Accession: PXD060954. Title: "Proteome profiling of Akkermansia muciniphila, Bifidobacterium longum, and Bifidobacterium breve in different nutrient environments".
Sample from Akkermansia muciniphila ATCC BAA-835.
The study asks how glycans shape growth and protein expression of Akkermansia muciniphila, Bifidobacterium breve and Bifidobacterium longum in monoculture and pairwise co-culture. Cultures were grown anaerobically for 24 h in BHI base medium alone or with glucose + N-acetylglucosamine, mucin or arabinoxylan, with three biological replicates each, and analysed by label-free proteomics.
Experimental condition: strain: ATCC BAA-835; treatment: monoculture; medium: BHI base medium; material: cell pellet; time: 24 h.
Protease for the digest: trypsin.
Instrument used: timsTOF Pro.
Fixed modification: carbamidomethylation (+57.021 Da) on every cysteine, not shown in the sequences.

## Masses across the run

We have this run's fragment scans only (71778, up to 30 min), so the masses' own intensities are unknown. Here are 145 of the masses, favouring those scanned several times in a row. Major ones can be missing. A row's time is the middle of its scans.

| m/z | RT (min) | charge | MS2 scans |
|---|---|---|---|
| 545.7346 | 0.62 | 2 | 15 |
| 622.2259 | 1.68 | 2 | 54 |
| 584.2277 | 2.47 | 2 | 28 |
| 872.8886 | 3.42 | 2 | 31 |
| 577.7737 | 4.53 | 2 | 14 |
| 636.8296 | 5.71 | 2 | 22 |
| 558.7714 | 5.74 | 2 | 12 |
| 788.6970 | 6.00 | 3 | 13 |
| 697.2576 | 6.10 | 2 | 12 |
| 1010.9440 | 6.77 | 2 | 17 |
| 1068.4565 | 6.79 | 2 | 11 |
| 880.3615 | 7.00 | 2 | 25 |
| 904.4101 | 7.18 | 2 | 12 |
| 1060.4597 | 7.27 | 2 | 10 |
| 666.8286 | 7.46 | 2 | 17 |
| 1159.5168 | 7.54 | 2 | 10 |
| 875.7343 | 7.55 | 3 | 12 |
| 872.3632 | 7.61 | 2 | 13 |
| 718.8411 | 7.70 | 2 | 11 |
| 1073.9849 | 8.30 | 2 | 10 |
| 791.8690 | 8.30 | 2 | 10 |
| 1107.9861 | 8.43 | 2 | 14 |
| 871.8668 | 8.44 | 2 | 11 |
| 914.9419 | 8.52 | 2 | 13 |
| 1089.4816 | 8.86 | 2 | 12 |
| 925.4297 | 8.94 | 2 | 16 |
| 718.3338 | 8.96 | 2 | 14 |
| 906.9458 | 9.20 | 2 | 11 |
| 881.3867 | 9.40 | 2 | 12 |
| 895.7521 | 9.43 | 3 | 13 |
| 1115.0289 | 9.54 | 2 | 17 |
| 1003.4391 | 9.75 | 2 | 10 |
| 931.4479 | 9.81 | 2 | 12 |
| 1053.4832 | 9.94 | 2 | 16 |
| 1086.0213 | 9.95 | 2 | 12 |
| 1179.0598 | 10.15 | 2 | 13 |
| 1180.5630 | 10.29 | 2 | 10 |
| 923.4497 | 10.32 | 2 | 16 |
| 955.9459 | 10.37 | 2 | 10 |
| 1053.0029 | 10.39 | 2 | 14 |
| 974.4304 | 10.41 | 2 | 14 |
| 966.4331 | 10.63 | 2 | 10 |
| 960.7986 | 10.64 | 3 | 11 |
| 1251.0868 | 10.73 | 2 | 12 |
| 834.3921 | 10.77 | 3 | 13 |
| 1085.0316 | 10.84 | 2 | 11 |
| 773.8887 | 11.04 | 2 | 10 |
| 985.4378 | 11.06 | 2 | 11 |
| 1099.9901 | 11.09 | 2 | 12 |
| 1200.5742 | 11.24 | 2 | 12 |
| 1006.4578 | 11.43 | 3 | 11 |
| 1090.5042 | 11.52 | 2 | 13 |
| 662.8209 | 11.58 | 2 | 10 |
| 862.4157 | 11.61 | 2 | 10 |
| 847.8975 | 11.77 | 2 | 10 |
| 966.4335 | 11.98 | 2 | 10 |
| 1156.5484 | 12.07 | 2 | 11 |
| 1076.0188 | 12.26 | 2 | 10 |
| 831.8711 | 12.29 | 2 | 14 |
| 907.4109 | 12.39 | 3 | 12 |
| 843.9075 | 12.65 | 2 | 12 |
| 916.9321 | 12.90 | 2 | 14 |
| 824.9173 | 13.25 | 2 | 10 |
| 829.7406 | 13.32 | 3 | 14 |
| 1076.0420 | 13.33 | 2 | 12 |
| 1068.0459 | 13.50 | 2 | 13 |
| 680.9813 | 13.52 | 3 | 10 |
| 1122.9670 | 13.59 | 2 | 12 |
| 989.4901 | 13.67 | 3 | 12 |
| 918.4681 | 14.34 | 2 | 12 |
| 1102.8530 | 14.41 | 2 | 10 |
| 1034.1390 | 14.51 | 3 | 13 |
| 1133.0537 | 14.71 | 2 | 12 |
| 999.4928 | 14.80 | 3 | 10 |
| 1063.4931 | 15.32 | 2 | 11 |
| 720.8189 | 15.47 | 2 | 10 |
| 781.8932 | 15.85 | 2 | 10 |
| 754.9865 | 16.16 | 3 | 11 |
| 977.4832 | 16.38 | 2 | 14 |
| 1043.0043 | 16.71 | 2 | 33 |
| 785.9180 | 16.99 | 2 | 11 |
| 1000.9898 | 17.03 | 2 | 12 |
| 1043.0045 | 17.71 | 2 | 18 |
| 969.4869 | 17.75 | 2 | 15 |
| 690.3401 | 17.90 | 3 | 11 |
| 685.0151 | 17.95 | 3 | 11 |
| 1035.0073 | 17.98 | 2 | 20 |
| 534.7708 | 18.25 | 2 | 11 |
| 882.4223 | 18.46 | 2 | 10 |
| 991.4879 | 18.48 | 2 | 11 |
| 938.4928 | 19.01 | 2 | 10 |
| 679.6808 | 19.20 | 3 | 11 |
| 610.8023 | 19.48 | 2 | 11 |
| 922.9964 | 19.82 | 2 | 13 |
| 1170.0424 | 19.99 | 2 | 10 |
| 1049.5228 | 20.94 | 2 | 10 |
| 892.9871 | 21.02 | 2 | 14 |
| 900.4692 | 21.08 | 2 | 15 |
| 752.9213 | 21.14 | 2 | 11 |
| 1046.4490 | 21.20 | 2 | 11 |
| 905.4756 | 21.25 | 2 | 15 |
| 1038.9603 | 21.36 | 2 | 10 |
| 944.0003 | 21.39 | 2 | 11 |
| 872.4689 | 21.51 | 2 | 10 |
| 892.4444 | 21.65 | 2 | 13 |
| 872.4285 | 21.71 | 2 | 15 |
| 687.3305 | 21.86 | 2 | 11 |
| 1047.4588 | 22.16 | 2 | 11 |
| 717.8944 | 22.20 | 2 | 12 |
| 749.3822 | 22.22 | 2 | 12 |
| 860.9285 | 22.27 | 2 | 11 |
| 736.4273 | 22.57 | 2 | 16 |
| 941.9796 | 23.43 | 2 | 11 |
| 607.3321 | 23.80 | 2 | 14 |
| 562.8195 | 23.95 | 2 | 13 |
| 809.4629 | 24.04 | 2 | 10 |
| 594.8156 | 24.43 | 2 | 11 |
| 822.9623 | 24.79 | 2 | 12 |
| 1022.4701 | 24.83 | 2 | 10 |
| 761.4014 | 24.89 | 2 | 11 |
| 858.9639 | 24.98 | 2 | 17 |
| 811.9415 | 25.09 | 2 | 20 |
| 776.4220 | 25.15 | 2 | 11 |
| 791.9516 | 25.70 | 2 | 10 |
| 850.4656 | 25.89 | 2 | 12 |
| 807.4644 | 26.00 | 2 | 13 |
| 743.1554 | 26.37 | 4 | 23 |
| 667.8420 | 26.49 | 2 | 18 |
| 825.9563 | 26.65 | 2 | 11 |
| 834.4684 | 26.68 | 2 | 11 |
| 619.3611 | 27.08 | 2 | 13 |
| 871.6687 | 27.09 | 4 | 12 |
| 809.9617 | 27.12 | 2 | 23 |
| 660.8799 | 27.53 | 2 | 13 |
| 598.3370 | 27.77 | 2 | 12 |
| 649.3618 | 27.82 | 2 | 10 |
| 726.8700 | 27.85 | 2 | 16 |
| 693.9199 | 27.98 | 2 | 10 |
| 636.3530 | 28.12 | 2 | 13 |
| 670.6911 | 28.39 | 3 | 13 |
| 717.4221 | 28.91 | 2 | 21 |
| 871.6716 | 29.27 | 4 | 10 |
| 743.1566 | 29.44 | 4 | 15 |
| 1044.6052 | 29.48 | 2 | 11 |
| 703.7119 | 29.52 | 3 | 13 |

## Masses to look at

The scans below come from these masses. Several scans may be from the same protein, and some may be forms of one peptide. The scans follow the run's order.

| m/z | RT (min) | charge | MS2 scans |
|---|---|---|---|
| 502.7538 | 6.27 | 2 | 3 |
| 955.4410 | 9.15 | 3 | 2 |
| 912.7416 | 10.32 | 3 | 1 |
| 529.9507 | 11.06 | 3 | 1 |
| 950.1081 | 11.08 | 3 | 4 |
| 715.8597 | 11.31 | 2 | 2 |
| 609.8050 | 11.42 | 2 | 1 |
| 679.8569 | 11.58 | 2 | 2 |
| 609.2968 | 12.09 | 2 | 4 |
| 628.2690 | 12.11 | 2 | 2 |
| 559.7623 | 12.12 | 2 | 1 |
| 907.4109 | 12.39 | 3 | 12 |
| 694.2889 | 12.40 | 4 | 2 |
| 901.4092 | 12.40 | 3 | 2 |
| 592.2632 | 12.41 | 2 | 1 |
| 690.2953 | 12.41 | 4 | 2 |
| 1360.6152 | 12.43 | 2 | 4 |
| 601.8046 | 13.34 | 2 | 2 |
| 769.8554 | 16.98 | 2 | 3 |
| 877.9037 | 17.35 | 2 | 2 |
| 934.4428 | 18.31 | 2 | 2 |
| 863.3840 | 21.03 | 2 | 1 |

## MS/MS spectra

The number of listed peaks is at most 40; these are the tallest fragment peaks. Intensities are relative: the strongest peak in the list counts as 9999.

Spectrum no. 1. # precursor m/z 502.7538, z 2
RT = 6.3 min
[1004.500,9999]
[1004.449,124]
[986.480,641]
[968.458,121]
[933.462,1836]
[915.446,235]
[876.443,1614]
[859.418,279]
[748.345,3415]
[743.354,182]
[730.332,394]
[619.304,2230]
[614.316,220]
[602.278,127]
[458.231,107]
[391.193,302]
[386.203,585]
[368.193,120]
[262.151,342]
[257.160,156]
Top candidate: AGKEDLESR (high)
Assignments:
262.151 → y2
391.193 → y3
619.304 → y5
748.345 → y6
876.443 → y7
933.462 → y8
257.160 → b3
386.203 → b4
614.316 → b6
743.354 → b7
602.278 → y5-NH3
730.332 → y6-H2O
859.418 → y7-NH3
915.446 → y8-H2O
458.231 → y8-H2O++
368.193 → b4-H2O
1004.500 → prec

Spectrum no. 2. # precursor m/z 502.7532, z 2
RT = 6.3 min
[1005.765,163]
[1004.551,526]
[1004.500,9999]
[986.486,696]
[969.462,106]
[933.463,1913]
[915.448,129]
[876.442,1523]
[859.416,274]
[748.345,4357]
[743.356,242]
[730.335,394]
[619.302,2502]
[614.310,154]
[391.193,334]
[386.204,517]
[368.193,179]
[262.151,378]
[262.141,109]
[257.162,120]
The same precursor as scan 1 and at about the same time. Recurring here: that scan's b6, b7, y2, y3, y5, y6, y7 and y8.
Top candidate: AGKEDLESR (high)
Assignments:
262.151 → y2
391.193 → y3
619.302 → y5
748.345 → y6
876.442 → y7
933.463 → y8
257.162 → b3
386.204 → b4
614.310 → b6
743.356 → b7
730.335 → y6-H2O
859.416 → y7-NH3
915.448 → y8-H2O
368.193 → b4-H2O
1004.500 → prec

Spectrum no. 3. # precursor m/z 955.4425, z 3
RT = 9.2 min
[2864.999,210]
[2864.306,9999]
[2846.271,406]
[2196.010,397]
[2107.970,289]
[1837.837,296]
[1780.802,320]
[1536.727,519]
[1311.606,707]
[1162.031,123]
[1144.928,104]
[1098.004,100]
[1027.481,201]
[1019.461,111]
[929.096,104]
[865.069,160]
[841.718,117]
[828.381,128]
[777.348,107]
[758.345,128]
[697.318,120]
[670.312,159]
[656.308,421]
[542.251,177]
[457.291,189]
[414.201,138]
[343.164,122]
Top candidate: AAEAAQQSAGAAGPM(ox)PGAPAEEEPSDGPRK (fairly high)
Assignments:
457.291 → y4
1311.606 → y12
656.308 → y12++
1536.727 → y15
1780.802 → y17
1837.837 → y18
2107.970 → y22
1098.004 → y23++
1162.031 → y24++
865.069 → y27+++
343.164 → b4
414.201 → b5
542.251 → b6
670.312 → b7
828.381 → b9
1027.481 → b12
2864.306 → prec

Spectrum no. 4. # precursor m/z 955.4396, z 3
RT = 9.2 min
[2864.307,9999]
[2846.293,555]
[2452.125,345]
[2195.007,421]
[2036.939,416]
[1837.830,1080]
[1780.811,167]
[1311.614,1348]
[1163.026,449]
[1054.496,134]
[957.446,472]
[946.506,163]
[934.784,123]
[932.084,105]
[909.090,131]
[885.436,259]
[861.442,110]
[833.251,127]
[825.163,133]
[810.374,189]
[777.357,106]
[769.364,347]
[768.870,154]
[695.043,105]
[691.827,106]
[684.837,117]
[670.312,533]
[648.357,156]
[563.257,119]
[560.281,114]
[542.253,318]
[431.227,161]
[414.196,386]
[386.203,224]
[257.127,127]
Same precursor as scan 3 and at about the same time. Recurring here: scan 3's b5, b6, b7, y12, y17 and y18.
Top candidate: AAEAAQQSAGAAGPM(ox)PGAPAEEEPSDGPRK (fairly high)
Assignments:
885.436 → y8
1311.614 → y12
691.827 → y13++
768.870 → y15++
1780.811 → y17
1837.830 → y18
2036.939 → y21
1054.496 → y22++
2195.007 → y23
414.196 → b5
542.253 → b6
670.312 → b7
563.257 → y10-H2O++
810.374 → b9-H2O
386.203 → a5
2864.307 → prec

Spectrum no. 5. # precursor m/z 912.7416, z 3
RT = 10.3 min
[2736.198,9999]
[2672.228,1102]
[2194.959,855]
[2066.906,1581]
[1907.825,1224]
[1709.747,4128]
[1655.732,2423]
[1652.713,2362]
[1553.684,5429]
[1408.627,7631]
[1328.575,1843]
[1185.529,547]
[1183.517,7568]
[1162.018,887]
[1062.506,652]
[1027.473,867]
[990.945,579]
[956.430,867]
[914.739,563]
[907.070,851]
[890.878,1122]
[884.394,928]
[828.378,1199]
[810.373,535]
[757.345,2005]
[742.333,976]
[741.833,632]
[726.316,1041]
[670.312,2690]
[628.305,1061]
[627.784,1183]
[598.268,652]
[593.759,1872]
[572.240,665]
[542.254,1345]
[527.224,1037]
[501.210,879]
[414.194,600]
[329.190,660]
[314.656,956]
Against scan 4, this peptide measures about 128.09 Da lighter. The peaks in common include scan 4's b5, b6 and b7. Moved by the same mass, divided by the ion's charge: scan 4's y12 to 1183.517 (y11 here), y13++ to 627.784 (y12++ here), y17 to 1652.713 (y16 here), y18 to 1709.747 (y17 here), y23 to 2066.906 (y22 here).
Top candidate: AAEAAQQSAGAAGPM(ox)PGAPAEEEPSDGPR (fairly high)
Assignments:
329.190 → y3
628.305 → y6
314.656 → y6++
1183.517 → y11
627.784 → y12++
1408.627 → y14
1652.713 → y16
1709.747 → y17
890.878 → y18++
2066.906 → y22
2194.959 → y23
1162.018 → y24++
414.194 → b5
542.254 → b6
670.312 → b7
757.345 → b8
828.378 → b9
956.430 → b11
1027.473 → b12
1328.575 → b15
1553.684 → b18
810.373 → b9-H2O
907.070 → prec-NH3+++
2736.198 → prec

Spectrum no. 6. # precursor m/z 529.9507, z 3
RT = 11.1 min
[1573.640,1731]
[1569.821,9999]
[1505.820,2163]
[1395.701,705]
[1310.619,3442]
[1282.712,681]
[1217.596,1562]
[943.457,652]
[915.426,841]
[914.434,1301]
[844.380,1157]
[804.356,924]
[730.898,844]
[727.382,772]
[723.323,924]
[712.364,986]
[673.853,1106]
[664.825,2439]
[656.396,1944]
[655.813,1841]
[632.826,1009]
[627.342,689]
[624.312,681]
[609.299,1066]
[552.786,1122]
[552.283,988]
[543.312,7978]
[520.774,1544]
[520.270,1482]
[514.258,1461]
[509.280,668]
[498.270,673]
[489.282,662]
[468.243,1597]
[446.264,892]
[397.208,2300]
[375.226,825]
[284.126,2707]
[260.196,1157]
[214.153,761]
Top candidate: QLKDM(ox)GDKLPADLK (low); or QLKDM(ox)GDKIPADLK (low)
These differ only by I and L, which have the same mass.
Assignments for the first candidate:
260.196 → y2
375.226 → y3
446.264 → y4
543.312 → y5
656.396 → y6
552.283 → y10++
673.853 → y12++
804.356 → b7
664.825 → b12++
468.243 → b4-NH3
914.434 → b8-H2O
915.426 → b8-NH3
514.258 → b9-H2O++
1310.619 → b12-H2O
655.813 → b12-H2O++
712.364 → b13-H2O++
214.153 → a2
397.208 → internal-LPAD
552.786 → y10++ M+1

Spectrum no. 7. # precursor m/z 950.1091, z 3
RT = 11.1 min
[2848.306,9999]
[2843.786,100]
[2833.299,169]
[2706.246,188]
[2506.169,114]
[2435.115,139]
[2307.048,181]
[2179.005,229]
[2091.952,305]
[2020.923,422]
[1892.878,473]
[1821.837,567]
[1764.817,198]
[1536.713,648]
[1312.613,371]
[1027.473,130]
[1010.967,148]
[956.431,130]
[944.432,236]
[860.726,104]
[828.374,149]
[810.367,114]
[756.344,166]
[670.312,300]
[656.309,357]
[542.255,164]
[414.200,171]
Relative to scan 4, the neutral mass is about 15.99 Da lighter. Recurring here: scan 4's b5, b6 and b7. Shifted by that mass: scan 4's y17 to 1764.817, y18 to 1821.837, y21 to 2020.923, y23 to 2179.005.
Top candidate: AAEAAQQSAGAAGPMPGAPAEEEPSDGPRK (fairly high)
Assignments:
656.309 → y12++
1536.713 → y15
1764.817 → y17
1821.837 → y18
1892.878 → y19
2020.923 → y21
1010.967 → y21++
2091.952 → y22
2179.005 → y23
2307.048 → y24
2435.115 → y25
2506.169 → y26
2706.246 → y28
414.200 → b5
542.255 → b6
670.312 → b7
828.374 → b9
956.431 → b11
1027.473 → b12
1312.613 → b15
810.367 → b9-H2O
944.432 → prec-NH3+++
2848.306 → prec

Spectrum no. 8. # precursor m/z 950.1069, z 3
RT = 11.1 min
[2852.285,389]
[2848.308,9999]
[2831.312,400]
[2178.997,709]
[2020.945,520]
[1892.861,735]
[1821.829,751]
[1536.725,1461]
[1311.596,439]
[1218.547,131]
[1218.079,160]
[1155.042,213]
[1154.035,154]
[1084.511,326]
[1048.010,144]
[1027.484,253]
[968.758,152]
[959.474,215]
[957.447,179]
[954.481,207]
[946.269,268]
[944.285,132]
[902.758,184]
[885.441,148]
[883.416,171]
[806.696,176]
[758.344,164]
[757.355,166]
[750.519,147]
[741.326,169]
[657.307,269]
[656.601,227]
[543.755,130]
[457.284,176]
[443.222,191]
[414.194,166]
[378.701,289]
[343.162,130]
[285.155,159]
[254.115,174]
The same precursor as scan 7 and at about the same time. Recurring here: that scan's b5, b12, y15, y18, y19, y21 and y23.
Top candidate: AAEAAQQSAGAAGPMPGAPAEEEPSDGPRK (fairly high)
Assignments:
457.284 → y4
378.701 → y7++
885.441 → y8
443.222 → y8++
1311.596 → y12
1536.725 → y15
1821.829 → y18
1892.861 → y19
2020.945 → y21
2178.997 → y23
1154.035 → y24++
1218.079 → y25++
343.162 → b4
414.194 → b5
757.355 → b8
1027.484 → b12
1084.511 → b13
254.115 → b3-H2O
2848.308 → prec

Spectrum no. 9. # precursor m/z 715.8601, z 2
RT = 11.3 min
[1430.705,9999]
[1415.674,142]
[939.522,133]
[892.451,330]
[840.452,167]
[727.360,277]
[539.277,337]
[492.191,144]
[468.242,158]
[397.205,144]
Top candidate: GRVVDAEIVDDDK (fairly high)
Assignments:
492.191 → y4
727.360 → b7
840.452 → b8
939.522 → b9
1430.705 → prec

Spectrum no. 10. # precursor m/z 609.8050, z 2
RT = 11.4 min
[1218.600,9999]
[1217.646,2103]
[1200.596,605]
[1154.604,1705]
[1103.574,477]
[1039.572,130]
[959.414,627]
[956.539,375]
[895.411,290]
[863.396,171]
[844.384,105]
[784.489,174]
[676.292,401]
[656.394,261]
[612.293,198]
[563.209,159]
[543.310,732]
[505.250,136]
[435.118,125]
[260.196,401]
Top candidate: DM(ox)GDKLPADLK (low); or DM(ox)GDKIPADLK (low)
These differ only by I and L, which have the same mass.
Assignments for the first candidate:
260.196 → y2
543.310 → y5
656.394 → y6
784.489 → y7
956.539 → y9
1103.574 → y10
435.118 → b4
563.209 → b5
676.292 → b6
844.384 → b8
959.414 → b9
1039.572 → y10-CH4SO
612.293 → b6-CH4SO
895.411 → b9-CH4SO
1218.600 → prec

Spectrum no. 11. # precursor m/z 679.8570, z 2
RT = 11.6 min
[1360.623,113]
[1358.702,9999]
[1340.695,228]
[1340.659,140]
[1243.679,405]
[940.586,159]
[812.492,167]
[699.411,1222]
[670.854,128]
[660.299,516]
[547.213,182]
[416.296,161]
Top candidate: DMGDKLPADLKR (low); or DMGDKIPADLKR (low)
These differ only by I and L, which have the same mass.
Assignments for the first candidate:
416.296 → y3
699.411 → y6
812.492 → y7
940.586 → y8
1243.679 → y11
547.213 → b5
660.299 → b6
670.854 → prec-H2O++
1358.702 → prec

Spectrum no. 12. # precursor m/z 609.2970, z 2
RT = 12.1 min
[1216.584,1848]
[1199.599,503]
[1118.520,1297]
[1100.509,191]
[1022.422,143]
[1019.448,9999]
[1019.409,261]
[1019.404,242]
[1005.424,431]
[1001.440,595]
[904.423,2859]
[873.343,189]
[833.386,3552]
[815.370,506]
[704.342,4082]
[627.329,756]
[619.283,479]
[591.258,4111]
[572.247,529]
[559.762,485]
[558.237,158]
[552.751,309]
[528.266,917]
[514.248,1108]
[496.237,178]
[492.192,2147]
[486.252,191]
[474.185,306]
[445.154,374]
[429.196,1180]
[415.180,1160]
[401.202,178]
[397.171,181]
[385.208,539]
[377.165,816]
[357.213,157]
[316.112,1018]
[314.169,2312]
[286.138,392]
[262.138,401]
Top candidate: VVDAEIVDDDK (high)
Assignments:
262.138 → y2
377.165 → y3
492.192 → y4
591.258 → y5
704.342 → y6
833.386 → y7
904.423 → y8
1019.448 → y9
1118.520 → y10
559.762 → y10++
314.169 → b3
385.208 → b4
514.248 → b5
627.329 → b6
474.185 → y4-H2O
815.370 → y7-H2O
1001.440 → y9-H2O
1100.509 → y10-H2O
496.237 → b5-H2O
357.213 → a4
486.252 → a5
286.138 → internal-VDA
316.112 → internal-DAE
415.180 → internal-VDAE
429.196 → internal-DAEI
445.154 → internal-VDDD

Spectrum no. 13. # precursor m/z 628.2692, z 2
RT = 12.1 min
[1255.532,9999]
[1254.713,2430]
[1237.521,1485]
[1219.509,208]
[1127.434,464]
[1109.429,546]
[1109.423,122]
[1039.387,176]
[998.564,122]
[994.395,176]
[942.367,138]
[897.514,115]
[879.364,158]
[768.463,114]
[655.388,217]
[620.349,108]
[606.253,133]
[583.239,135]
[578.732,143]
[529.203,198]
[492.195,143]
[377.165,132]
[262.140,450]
Top candidate: VVDAEIVDDDK and a calcium ion in place of two protons (+37.947 Da), position not fixed by the fragments (low)
Assignments:
262.140 → y2
377.165 → y3
492.195 → y4
942.367 → y8
529.203 → y9++
578.732 → y10++
879.364 → b8
994.395 → b9
1109.429 → b10
1039.387 → y9-H2O
1255.532 → prec

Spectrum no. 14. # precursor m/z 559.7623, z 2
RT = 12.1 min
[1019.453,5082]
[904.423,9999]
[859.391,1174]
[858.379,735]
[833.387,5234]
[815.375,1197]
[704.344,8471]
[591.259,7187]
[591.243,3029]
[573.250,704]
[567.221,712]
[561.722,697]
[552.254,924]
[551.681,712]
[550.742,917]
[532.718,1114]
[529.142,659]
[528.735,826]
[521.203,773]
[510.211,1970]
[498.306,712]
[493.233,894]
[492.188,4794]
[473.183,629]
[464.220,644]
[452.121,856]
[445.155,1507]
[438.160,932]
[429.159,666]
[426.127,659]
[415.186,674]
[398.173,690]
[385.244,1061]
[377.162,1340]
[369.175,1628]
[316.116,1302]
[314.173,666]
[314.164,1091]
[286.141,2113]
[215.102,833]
Relative to scan 12, this peptide measures about 99.07 Da lighter. Shared peaks include that scan's y3, y4, y5, y6, y7, y8 and y9. Shifted by that mass: that scan's b3 to 215.102 (b2 here), b4 to 286.141 (b3 here), b5 to 415.186 (b4 here).
Top candidate: VDAEIVDDDK (high)
Assignments:
377.162 → y3
492.188 → y4
591.259 → y5
704.344 → y6
833.387 → y7
904.423 → y8
1019.453 → y9
215.102 → b2
286.141 → b3
415.186 → b4
573.250 → y5-H2O
815.375 → y7-H2O
314.173 → internal-AEI
445.155 → internal-VDDD

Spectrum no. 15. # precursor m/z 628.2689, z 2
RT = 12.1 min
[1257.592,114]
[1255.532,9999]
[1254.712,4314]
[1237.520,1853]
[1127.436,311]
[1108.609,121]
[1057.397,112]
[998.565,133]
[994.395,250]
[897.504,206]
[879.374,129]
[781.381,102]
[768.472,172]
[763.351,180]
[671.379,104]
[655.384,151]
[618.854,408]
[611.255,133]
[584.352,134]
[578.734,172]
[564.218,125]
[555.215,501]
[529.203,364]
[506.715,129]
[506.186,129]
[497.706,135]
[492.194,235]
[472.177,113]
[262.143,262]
Top candidate: VVDAEIVDDDK with a calcium ion in place of two protons (+37.947 Da); the site is not settled (low)
Assignments:
262.143 → y2
492.194 → y4
1057.397 → y9
529.203 → y9++
578.734 → y10++
879.374 → b8
994.395 → b9
1255.532 → prec

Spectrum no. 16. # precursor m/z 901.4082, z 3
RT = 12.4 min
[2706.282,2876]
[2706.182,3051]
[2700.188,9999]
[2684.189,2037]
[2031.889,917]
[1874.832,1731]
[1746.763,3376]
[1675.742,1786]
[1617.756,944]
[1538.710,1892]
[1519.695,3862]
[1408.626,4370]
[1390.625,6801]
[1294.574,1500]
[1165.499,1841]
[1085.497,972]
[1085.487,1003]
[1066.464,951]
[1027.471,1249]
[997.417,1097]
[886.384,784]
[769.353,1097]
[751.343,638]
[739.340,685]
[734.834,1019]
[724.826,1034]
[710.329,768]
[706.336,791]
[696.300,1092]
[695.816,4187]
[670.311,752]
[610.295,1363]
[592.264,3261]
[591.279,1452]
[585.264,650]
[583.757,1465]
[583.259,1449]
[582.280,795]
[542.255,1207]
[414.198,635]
Top candidate: none found

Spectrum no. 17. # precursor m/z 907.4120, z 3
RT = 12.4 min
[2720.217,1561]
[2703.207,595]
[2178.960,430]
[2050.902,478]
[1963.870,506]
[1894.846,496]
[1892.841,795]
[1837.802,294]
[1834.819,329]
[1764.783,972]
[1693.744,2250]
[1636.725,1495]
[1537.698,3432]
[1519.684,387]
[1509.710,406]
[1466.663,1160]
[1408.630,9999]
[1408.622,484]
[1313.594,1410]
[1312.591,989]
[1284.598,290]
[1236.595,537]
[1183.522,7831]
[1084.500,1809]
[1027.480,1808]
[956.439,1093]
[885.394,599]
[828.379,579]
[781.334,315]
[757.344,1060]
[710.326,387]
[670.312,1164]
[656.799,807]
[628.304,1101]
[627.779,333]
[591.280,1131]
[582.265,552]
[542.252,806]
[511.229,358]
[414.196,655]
Against scan 5, this peptide measures about 15.99 Da lighter. Shared peaks include scan 5's b8, b9, b11, b12, y6, y11, y12++ and y14. Moved by the same mass: that scan's b15 to 1312.591, b18 to 1537.698, y16 to 1636.725, y17 to 1693.744, y22 to 2050.902.
Top candidate: AAEAAQQSAGAAGPMPGAPAEEEPSDGPR (high)
Assignments:
628.304 → y6
1183.522 → y11
627.779 → y12++
1408.630 → y14
1636.725 → y16
1693.744 → y17
1764.783 → y18
1892.841 → y20
2050.902 → y22
2178.960 → y23
414.196 → b5
542.252 → b6
670.312 → b7
757.344 → b8
828.379 → b9
885.394 → b10
956.439 → b11
1027.480 → b12
1084.500 → b13
1312.591 → b15
1466.663 → b17
1537.698 → b18
1834.819 → b21
1963.870 → b22
1519.684 → b18-H2O
1284.598 → a15
1509.710 → a18
2720.217 → prec
1313.594 → b15 M+1

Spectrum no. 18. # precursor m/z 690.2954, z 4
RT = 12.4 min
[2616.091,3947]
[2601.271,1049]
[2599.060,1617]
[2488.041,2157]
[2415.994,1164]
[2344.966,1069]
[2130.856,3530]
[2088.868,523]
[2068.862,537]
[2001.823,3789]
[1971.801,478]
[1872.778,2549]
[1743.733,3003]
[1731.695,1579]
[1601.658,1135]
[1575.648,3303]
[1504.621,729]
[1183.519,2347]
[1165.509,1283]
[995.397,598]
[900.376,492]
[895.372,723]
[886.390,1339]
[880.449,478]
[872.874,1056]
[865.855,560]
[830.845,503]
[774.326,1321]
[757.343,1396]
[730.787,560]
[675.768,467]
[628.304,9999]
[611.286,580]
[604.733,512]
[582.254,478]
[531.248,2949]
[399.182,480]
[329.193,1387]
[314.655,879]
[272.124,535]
Top candidate: no peptide assigned

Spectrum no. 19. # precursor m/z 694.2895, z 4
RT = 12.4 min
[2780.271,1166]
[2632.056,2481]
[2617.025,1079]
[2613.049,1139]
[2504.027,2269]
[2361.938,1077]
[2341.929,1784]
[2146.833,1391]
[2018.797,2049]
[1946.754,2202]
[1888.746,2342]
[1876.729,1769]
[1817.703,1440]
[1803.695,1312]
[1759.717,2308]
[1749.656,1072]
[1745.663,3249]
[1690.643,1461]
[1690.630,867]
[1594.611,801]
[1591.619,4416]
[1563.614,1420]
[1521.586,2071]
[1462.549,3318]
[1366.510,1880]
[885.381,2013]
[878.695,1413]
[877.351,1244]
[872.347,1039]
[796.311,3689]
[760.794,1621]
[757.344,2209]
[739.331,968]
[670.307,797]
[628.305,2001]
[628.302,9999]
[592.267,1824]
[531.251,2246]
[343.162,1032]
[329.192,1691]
Top candidate: no peptide assigned

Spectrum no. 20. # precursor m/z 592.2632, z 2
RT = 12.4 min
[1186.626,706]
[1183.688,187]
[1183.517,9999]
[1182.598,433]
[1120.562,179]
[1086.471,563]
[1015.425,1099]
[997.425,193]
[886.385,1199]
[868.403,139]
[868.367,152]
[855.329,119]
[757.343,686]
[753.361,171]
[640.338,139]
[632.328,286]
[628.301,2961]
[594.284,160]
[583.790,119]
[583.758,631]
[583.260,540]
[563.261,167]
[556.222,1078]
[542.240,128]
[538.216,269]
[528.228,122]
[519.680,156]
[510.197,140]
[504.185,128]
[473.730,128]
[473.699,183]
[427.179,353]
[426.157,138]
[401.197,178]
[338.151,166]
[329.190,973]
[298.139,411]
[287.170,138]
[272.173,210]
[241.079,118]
Top candidate: PAEEEPSDGPR (high)
Assignments:
272.173 → y2
329.190 → y3
628.301 → y6
757.343 → y7
886.385 → y8
1015.425 → y9
1086.471 → y10
298.139 → b3
427.179 → b4
556.222 → b5
855.329 → b8
868.367 → y8-H2O
997.425 → y9-H2O
538.216 → b5-H2O
528.228 → a5
583.260 → prec-H2O++
1183.517 → prec
583.758 → prec-H2O++ M+1

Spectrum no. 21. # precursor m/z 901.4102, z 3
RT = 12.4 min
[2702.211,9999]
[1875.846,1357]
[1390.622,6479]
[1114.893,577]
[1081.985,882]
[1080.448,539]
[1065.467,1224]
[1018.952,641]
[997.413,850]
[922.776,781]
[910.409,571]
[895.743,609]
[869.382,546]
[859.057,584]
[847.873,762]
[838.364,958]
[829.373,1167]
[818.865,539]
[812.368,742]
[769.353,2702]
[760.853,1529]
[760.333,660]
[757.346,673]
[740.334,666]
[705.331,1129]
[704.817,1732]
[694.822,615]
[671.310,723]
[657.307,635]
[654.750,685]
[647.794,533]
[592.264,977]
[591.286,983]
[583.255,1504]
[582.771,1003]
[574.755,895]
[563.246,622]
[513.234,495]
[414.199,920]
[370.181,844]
Top candidate: no peptide assigned

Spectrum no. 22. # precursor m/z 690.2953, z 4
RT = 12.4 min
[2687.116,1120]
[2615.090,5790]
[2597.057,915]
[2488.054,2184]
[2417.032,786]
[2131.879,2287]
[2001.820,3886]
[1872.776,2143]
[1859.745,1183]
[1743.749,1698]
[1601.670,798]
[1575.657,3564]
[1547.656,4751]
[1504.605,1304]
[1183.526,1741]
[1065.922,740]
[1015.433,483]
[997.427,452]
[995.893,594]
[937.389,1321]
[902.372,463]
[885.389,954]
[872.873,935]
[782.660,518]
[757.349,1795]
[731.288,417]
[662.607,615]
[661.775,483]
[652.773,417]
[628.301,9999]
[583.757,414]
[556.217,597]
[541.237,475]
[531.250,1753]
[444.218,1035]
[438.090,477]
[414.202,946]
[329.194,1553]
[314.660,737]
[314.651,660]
Top candidate: no reliable match

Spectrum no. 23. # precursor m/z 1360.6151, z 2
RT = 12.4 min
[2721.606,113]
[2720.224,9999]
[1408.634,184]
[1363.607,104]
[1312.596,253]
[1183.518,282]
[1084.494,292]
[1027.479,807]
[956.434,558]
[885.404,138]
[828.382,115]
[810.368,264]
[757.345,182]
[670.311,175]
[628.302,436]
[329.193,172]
The same neutral mass as scan 17, at another charge and at about the same time. The peaks in common include scan 17's b10, b11, b12, b13, b15, y6, y11 and y14.
Top candidate: AAEAAQQSAGAAGPMPGAPAEEEPSDGPR (fairly high)
Assignments:
329.193 → y3
628.302 → y6
1183.518 → y11
1408.634 → y14
670.311 → b7
757.345 → b8
828.382 → b9
885.404 → b10
956.434 → b11
1027.479 → b12
1084.494 → b13
1312.596 → b15
810.368 → b9-H2O
2720.224 → prec

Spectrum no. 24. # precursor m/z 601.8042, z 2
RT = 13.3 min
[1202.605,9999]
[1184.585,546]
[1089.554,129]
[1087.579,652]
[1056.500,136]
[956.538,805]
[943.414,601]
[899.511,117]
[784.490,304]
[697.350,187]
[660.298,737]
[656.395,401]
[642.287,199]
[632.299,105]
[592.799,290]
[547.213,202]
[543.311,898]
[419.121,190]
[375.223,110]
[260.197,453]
Top candidate: DMGDKLPADLK (low); or DMGDKIPADLK (low)
These differ only by I and L, which have the same mass.
Assignments for the first candidate:
260.197 → y2
375.223 → y3
543.311 → y5
656.395 → y6
784.490 → y7
899.511 → y8
956.538 → y9
1087.579 → y10
419.121 → b4
547.213 → b5
660.298 → b6
943.414 → b9
1056.500 → b10
642.287 → b6-H2O
592.799 → prec-H2O++
1202.605 → prec

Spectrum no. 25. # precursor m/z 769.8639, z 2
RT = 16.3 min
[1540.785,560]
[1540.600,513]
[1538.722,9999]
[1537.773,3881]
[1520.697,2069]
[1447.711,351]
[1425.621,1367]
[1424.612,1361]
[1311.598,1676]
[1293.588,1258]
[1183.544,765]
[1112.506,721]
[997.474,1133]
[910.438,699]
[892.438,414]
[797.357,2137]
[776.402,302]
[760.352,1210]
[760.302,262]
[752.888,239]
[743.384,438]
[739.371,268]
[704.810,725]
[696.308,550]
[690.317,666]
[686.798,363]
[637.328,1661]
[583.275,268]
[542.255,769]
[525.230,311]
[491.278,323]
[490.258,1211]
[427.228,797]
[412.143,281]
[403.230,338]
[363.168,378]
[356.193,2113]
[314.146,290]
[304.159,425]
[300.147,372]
Top candidate: INQADSLCFSVER (high)
Assignments:
304.159 → y2
403.230 → y3
490.258 → y4
637.328 → y5
797.357 → y6
910.438 → y7
997.474 → y8
1112.506 → y9
1183.544 → y10
1311.598 → y11
1425.621 → y12
356.193 → b3
427.228 → b4
542.255 → b5
892.438 → y7-H2O
583.275 → y10-H2O++
1293.588 → y11-H2O
704.810 → y12-NH3++
525.230 → b5-NH3
1538.722 → prec
314.146 → internal-NQA

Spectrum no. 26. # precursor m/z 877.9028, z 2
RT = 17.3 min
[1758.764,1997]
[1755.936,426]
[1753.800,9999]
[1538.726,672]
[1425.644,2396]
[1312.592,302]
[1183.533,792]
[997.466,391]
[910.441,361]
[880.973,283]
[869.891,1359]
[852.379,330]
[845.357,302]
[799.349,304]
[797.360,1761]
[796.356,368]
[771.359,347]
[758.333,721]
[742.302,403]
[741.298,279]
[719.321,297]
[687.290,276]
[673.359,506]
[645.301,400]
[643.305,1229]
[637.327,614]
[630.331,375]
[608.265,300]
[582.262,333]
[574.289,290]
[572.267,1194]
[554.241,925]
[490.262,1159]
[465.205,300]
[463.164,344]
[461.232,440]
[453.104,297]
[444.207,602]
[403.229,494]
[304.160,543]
Against scan 25, this peptide measures about 216.08 Da heavier. The peaks in common include scan 25's y3, y4, y5, y6, y7, y8, y10 and y12. Moved by the same mass: scan 25's b3 to 572.267 (b5 here), b4 to 643.305 (b6 here), b5 to 758.333 (b7 here).
Top candidate: DTINQADSLCFSVER (high)
Assignments:
304.160 → y2
403.229 → y3
490.262 → y4
637.327 → y5
797.360 → y6
910.441 → y7
997.466 → y8
1183.533 → y10
1425.644 → y12
1538.726 → y13
444.207 → b4
572.267 → b5
643.305 → b6
758.333 → b7
845.357 → b8
741.298 → b7-NH3

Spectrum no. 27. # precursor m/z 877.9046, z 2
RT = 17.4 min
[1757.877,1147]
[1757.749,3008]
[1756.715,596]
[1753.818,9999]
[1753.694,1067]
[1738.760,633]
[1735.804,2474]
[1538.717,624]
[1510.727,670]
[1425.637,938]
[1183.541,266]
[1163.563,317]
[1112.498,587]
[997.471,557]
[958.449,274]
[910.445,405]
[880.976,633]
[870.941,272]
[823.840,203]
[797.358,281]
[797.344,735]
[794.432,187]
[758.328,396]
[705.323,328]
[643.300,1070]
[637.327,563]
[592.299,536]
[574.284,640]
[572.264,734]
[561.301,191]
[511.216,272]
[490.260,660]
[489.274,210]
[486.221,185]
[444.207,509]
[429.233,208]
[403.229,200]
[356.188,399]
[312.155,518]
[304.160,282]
The same precursor as scan 26 and at about the same time. The peaks in common include scan 26's y4, y5, y6, y7, y8, y10, y12 and y13.
Top candidate: DTINQADSLCFSVER (high)
Assignments:
304.160 → y2
403.229 → y3
490.260 → y4
637.327 → y5
797.358 → y6
910.445 → y7
997.471 → y8
1112.498 → y9
1183.541 → y10
1425.637 → y12
1538.717 → y13
444.207 → b4
572.264 → b5
643.300 → b6
758.328 → b7
958.449 → b9
312.155 → b3-H2O

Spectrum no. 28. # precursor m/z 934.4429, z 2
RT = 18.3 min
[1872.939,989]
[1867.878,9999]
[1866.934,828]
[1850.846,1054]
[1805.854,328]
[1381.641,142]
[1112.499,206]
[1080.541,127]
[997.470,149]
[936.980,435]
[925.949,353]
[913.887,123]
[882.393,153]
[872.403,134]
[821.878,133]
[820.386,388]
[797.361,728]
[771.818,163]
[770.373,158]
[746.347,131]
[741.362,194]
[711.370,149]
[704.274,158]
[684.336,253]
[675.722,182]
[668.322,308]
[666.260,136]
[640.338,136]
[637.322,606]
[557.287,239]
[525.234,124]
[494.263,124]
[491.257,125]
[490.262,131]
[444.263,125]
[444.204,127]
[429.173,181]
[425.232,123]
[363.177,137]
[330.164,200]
Compared with scan 27, the neutral mass is about 113.08 Da heavier. Shared peaks include that scan's y4, y5, y6, y8 and y9. Shifted by that mass: that scan's b4 to 557.287 (b5 here).
Top candidate: IDTINQADSLCFSVER (high)
Assignments:
490.262 → y4
637.322 → y5
797.361 → y6
997.470 → y8
1112.499 → y9
820.386 → y14++
330.164 → b3
557.287 → b5
425.232 → b4-H2O
668.322 → b6-NH3
1867.878 → prec

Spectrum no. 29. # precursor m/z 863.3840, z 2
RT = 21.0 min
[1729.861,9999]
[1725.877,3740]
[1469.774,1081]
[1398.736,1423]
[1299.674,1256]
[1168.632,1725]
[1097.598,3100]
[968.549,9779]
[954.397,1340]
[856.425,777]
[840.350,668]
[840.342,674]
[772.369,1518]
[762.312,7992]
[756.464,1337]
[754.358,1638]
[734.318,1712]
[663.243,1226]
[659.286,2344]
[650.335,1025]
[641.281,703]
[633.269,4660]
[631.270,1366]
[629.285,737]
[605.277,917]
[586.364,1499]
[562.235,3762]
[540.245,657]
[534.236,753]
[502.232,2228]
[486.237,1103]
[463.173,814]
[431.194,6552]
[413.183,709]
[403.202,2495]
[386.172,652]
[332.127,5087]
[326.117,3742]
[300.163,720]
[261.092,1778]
Top candidate: AEEIDTINQADSLCF (fairly high)
Assignments:
326.117 → y2
840.350 → y7
954.397 → y8
659.286 → b6
772.369 → b7
641.281 → b6-H2O
754.358 → b7-H2O

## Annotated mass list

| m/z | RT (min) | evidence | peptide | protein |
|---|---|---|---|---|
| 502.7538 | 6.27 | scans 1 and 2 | AGKEDLESR | dnaK |
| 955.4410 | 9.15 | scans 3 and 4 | AAEAAQQSAGAAGPM(ox)PGAPAEEEPSDGPRK | dnaK |
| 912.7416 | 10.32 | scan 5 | AAEAAQQSAGAAGPM(ox)PGAPAEEEPSDGPR | dnaK |
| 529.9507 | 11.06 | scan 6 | QLKDM(ox)GDKLPADLK (I or L uncertain) | dnaK |
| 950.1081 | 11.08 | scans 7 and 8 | AAEAAQQSAGAAGPMPGAPAEEEPSDGPRK | dnaK |
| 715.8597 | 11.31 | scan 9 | GRVVDAEIVDDDK | dnaK |
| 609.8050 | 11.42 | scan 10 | DM(ox)GDKLPADLK (I or L uncertain) | dnaK |
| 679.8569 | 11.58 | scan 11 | DMGDKLPADLKR (I or L uncertain) | dnaK |
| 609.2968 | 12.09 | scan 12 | VVDAEIVDDDK | dnaK |
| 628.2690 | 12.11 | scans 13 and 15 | VVDAEIVDDDK + a calcium ion in place of two protons (+37.947 Da) (site open) (only a guess) | dnaK, if the peptide is right |
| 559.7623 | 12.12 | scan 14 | VDAEIVDDDK | dnaK |
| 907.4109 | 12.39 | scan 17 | AAEAAQQSAGAAGPMPGAPAEEEPSDGPR | dnaK |
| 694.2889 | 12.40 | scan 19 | unknown | - |
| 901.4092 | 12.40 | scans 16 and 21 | unknown | - |
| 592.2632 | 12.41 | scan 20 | PAEEEPSDGPR | dnaK |
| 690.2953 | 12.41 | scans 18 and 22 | unknown | - |
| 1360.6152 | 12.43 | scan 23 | AAEAAQQSAGAAGPMPGAPAEEEPSDGPR | dnaK |
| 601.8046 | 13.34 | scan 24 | DMGDKLPADLK (I or L uncertain) | dnaK |
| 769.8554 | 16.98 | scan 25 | INQADSLCFSVER | dnaK |
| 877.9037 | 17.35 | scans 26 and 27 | DTINQADSLCFSVER | dnaK |
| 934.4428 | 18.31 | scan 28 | IDTINQADSLCFSVER | dnaK |
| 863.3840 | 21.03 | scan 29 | AEEIDTINQADSLCF | dnaK |

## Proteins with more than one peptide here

- Scans 1, 2, 3, 4, 5, 6, 7, 8, 9, 10, 11, 12, 14, 17, 20, 23, 24, 25, 26, 27, 28 and 29: 14 peptides of Chaperone protein DnaK (dnaK, B2UKV6). These scans cover residues 527-560, 583-591, 598-627 and 630-642 of its 642 residues. Scans 13 and 15 may belong here too.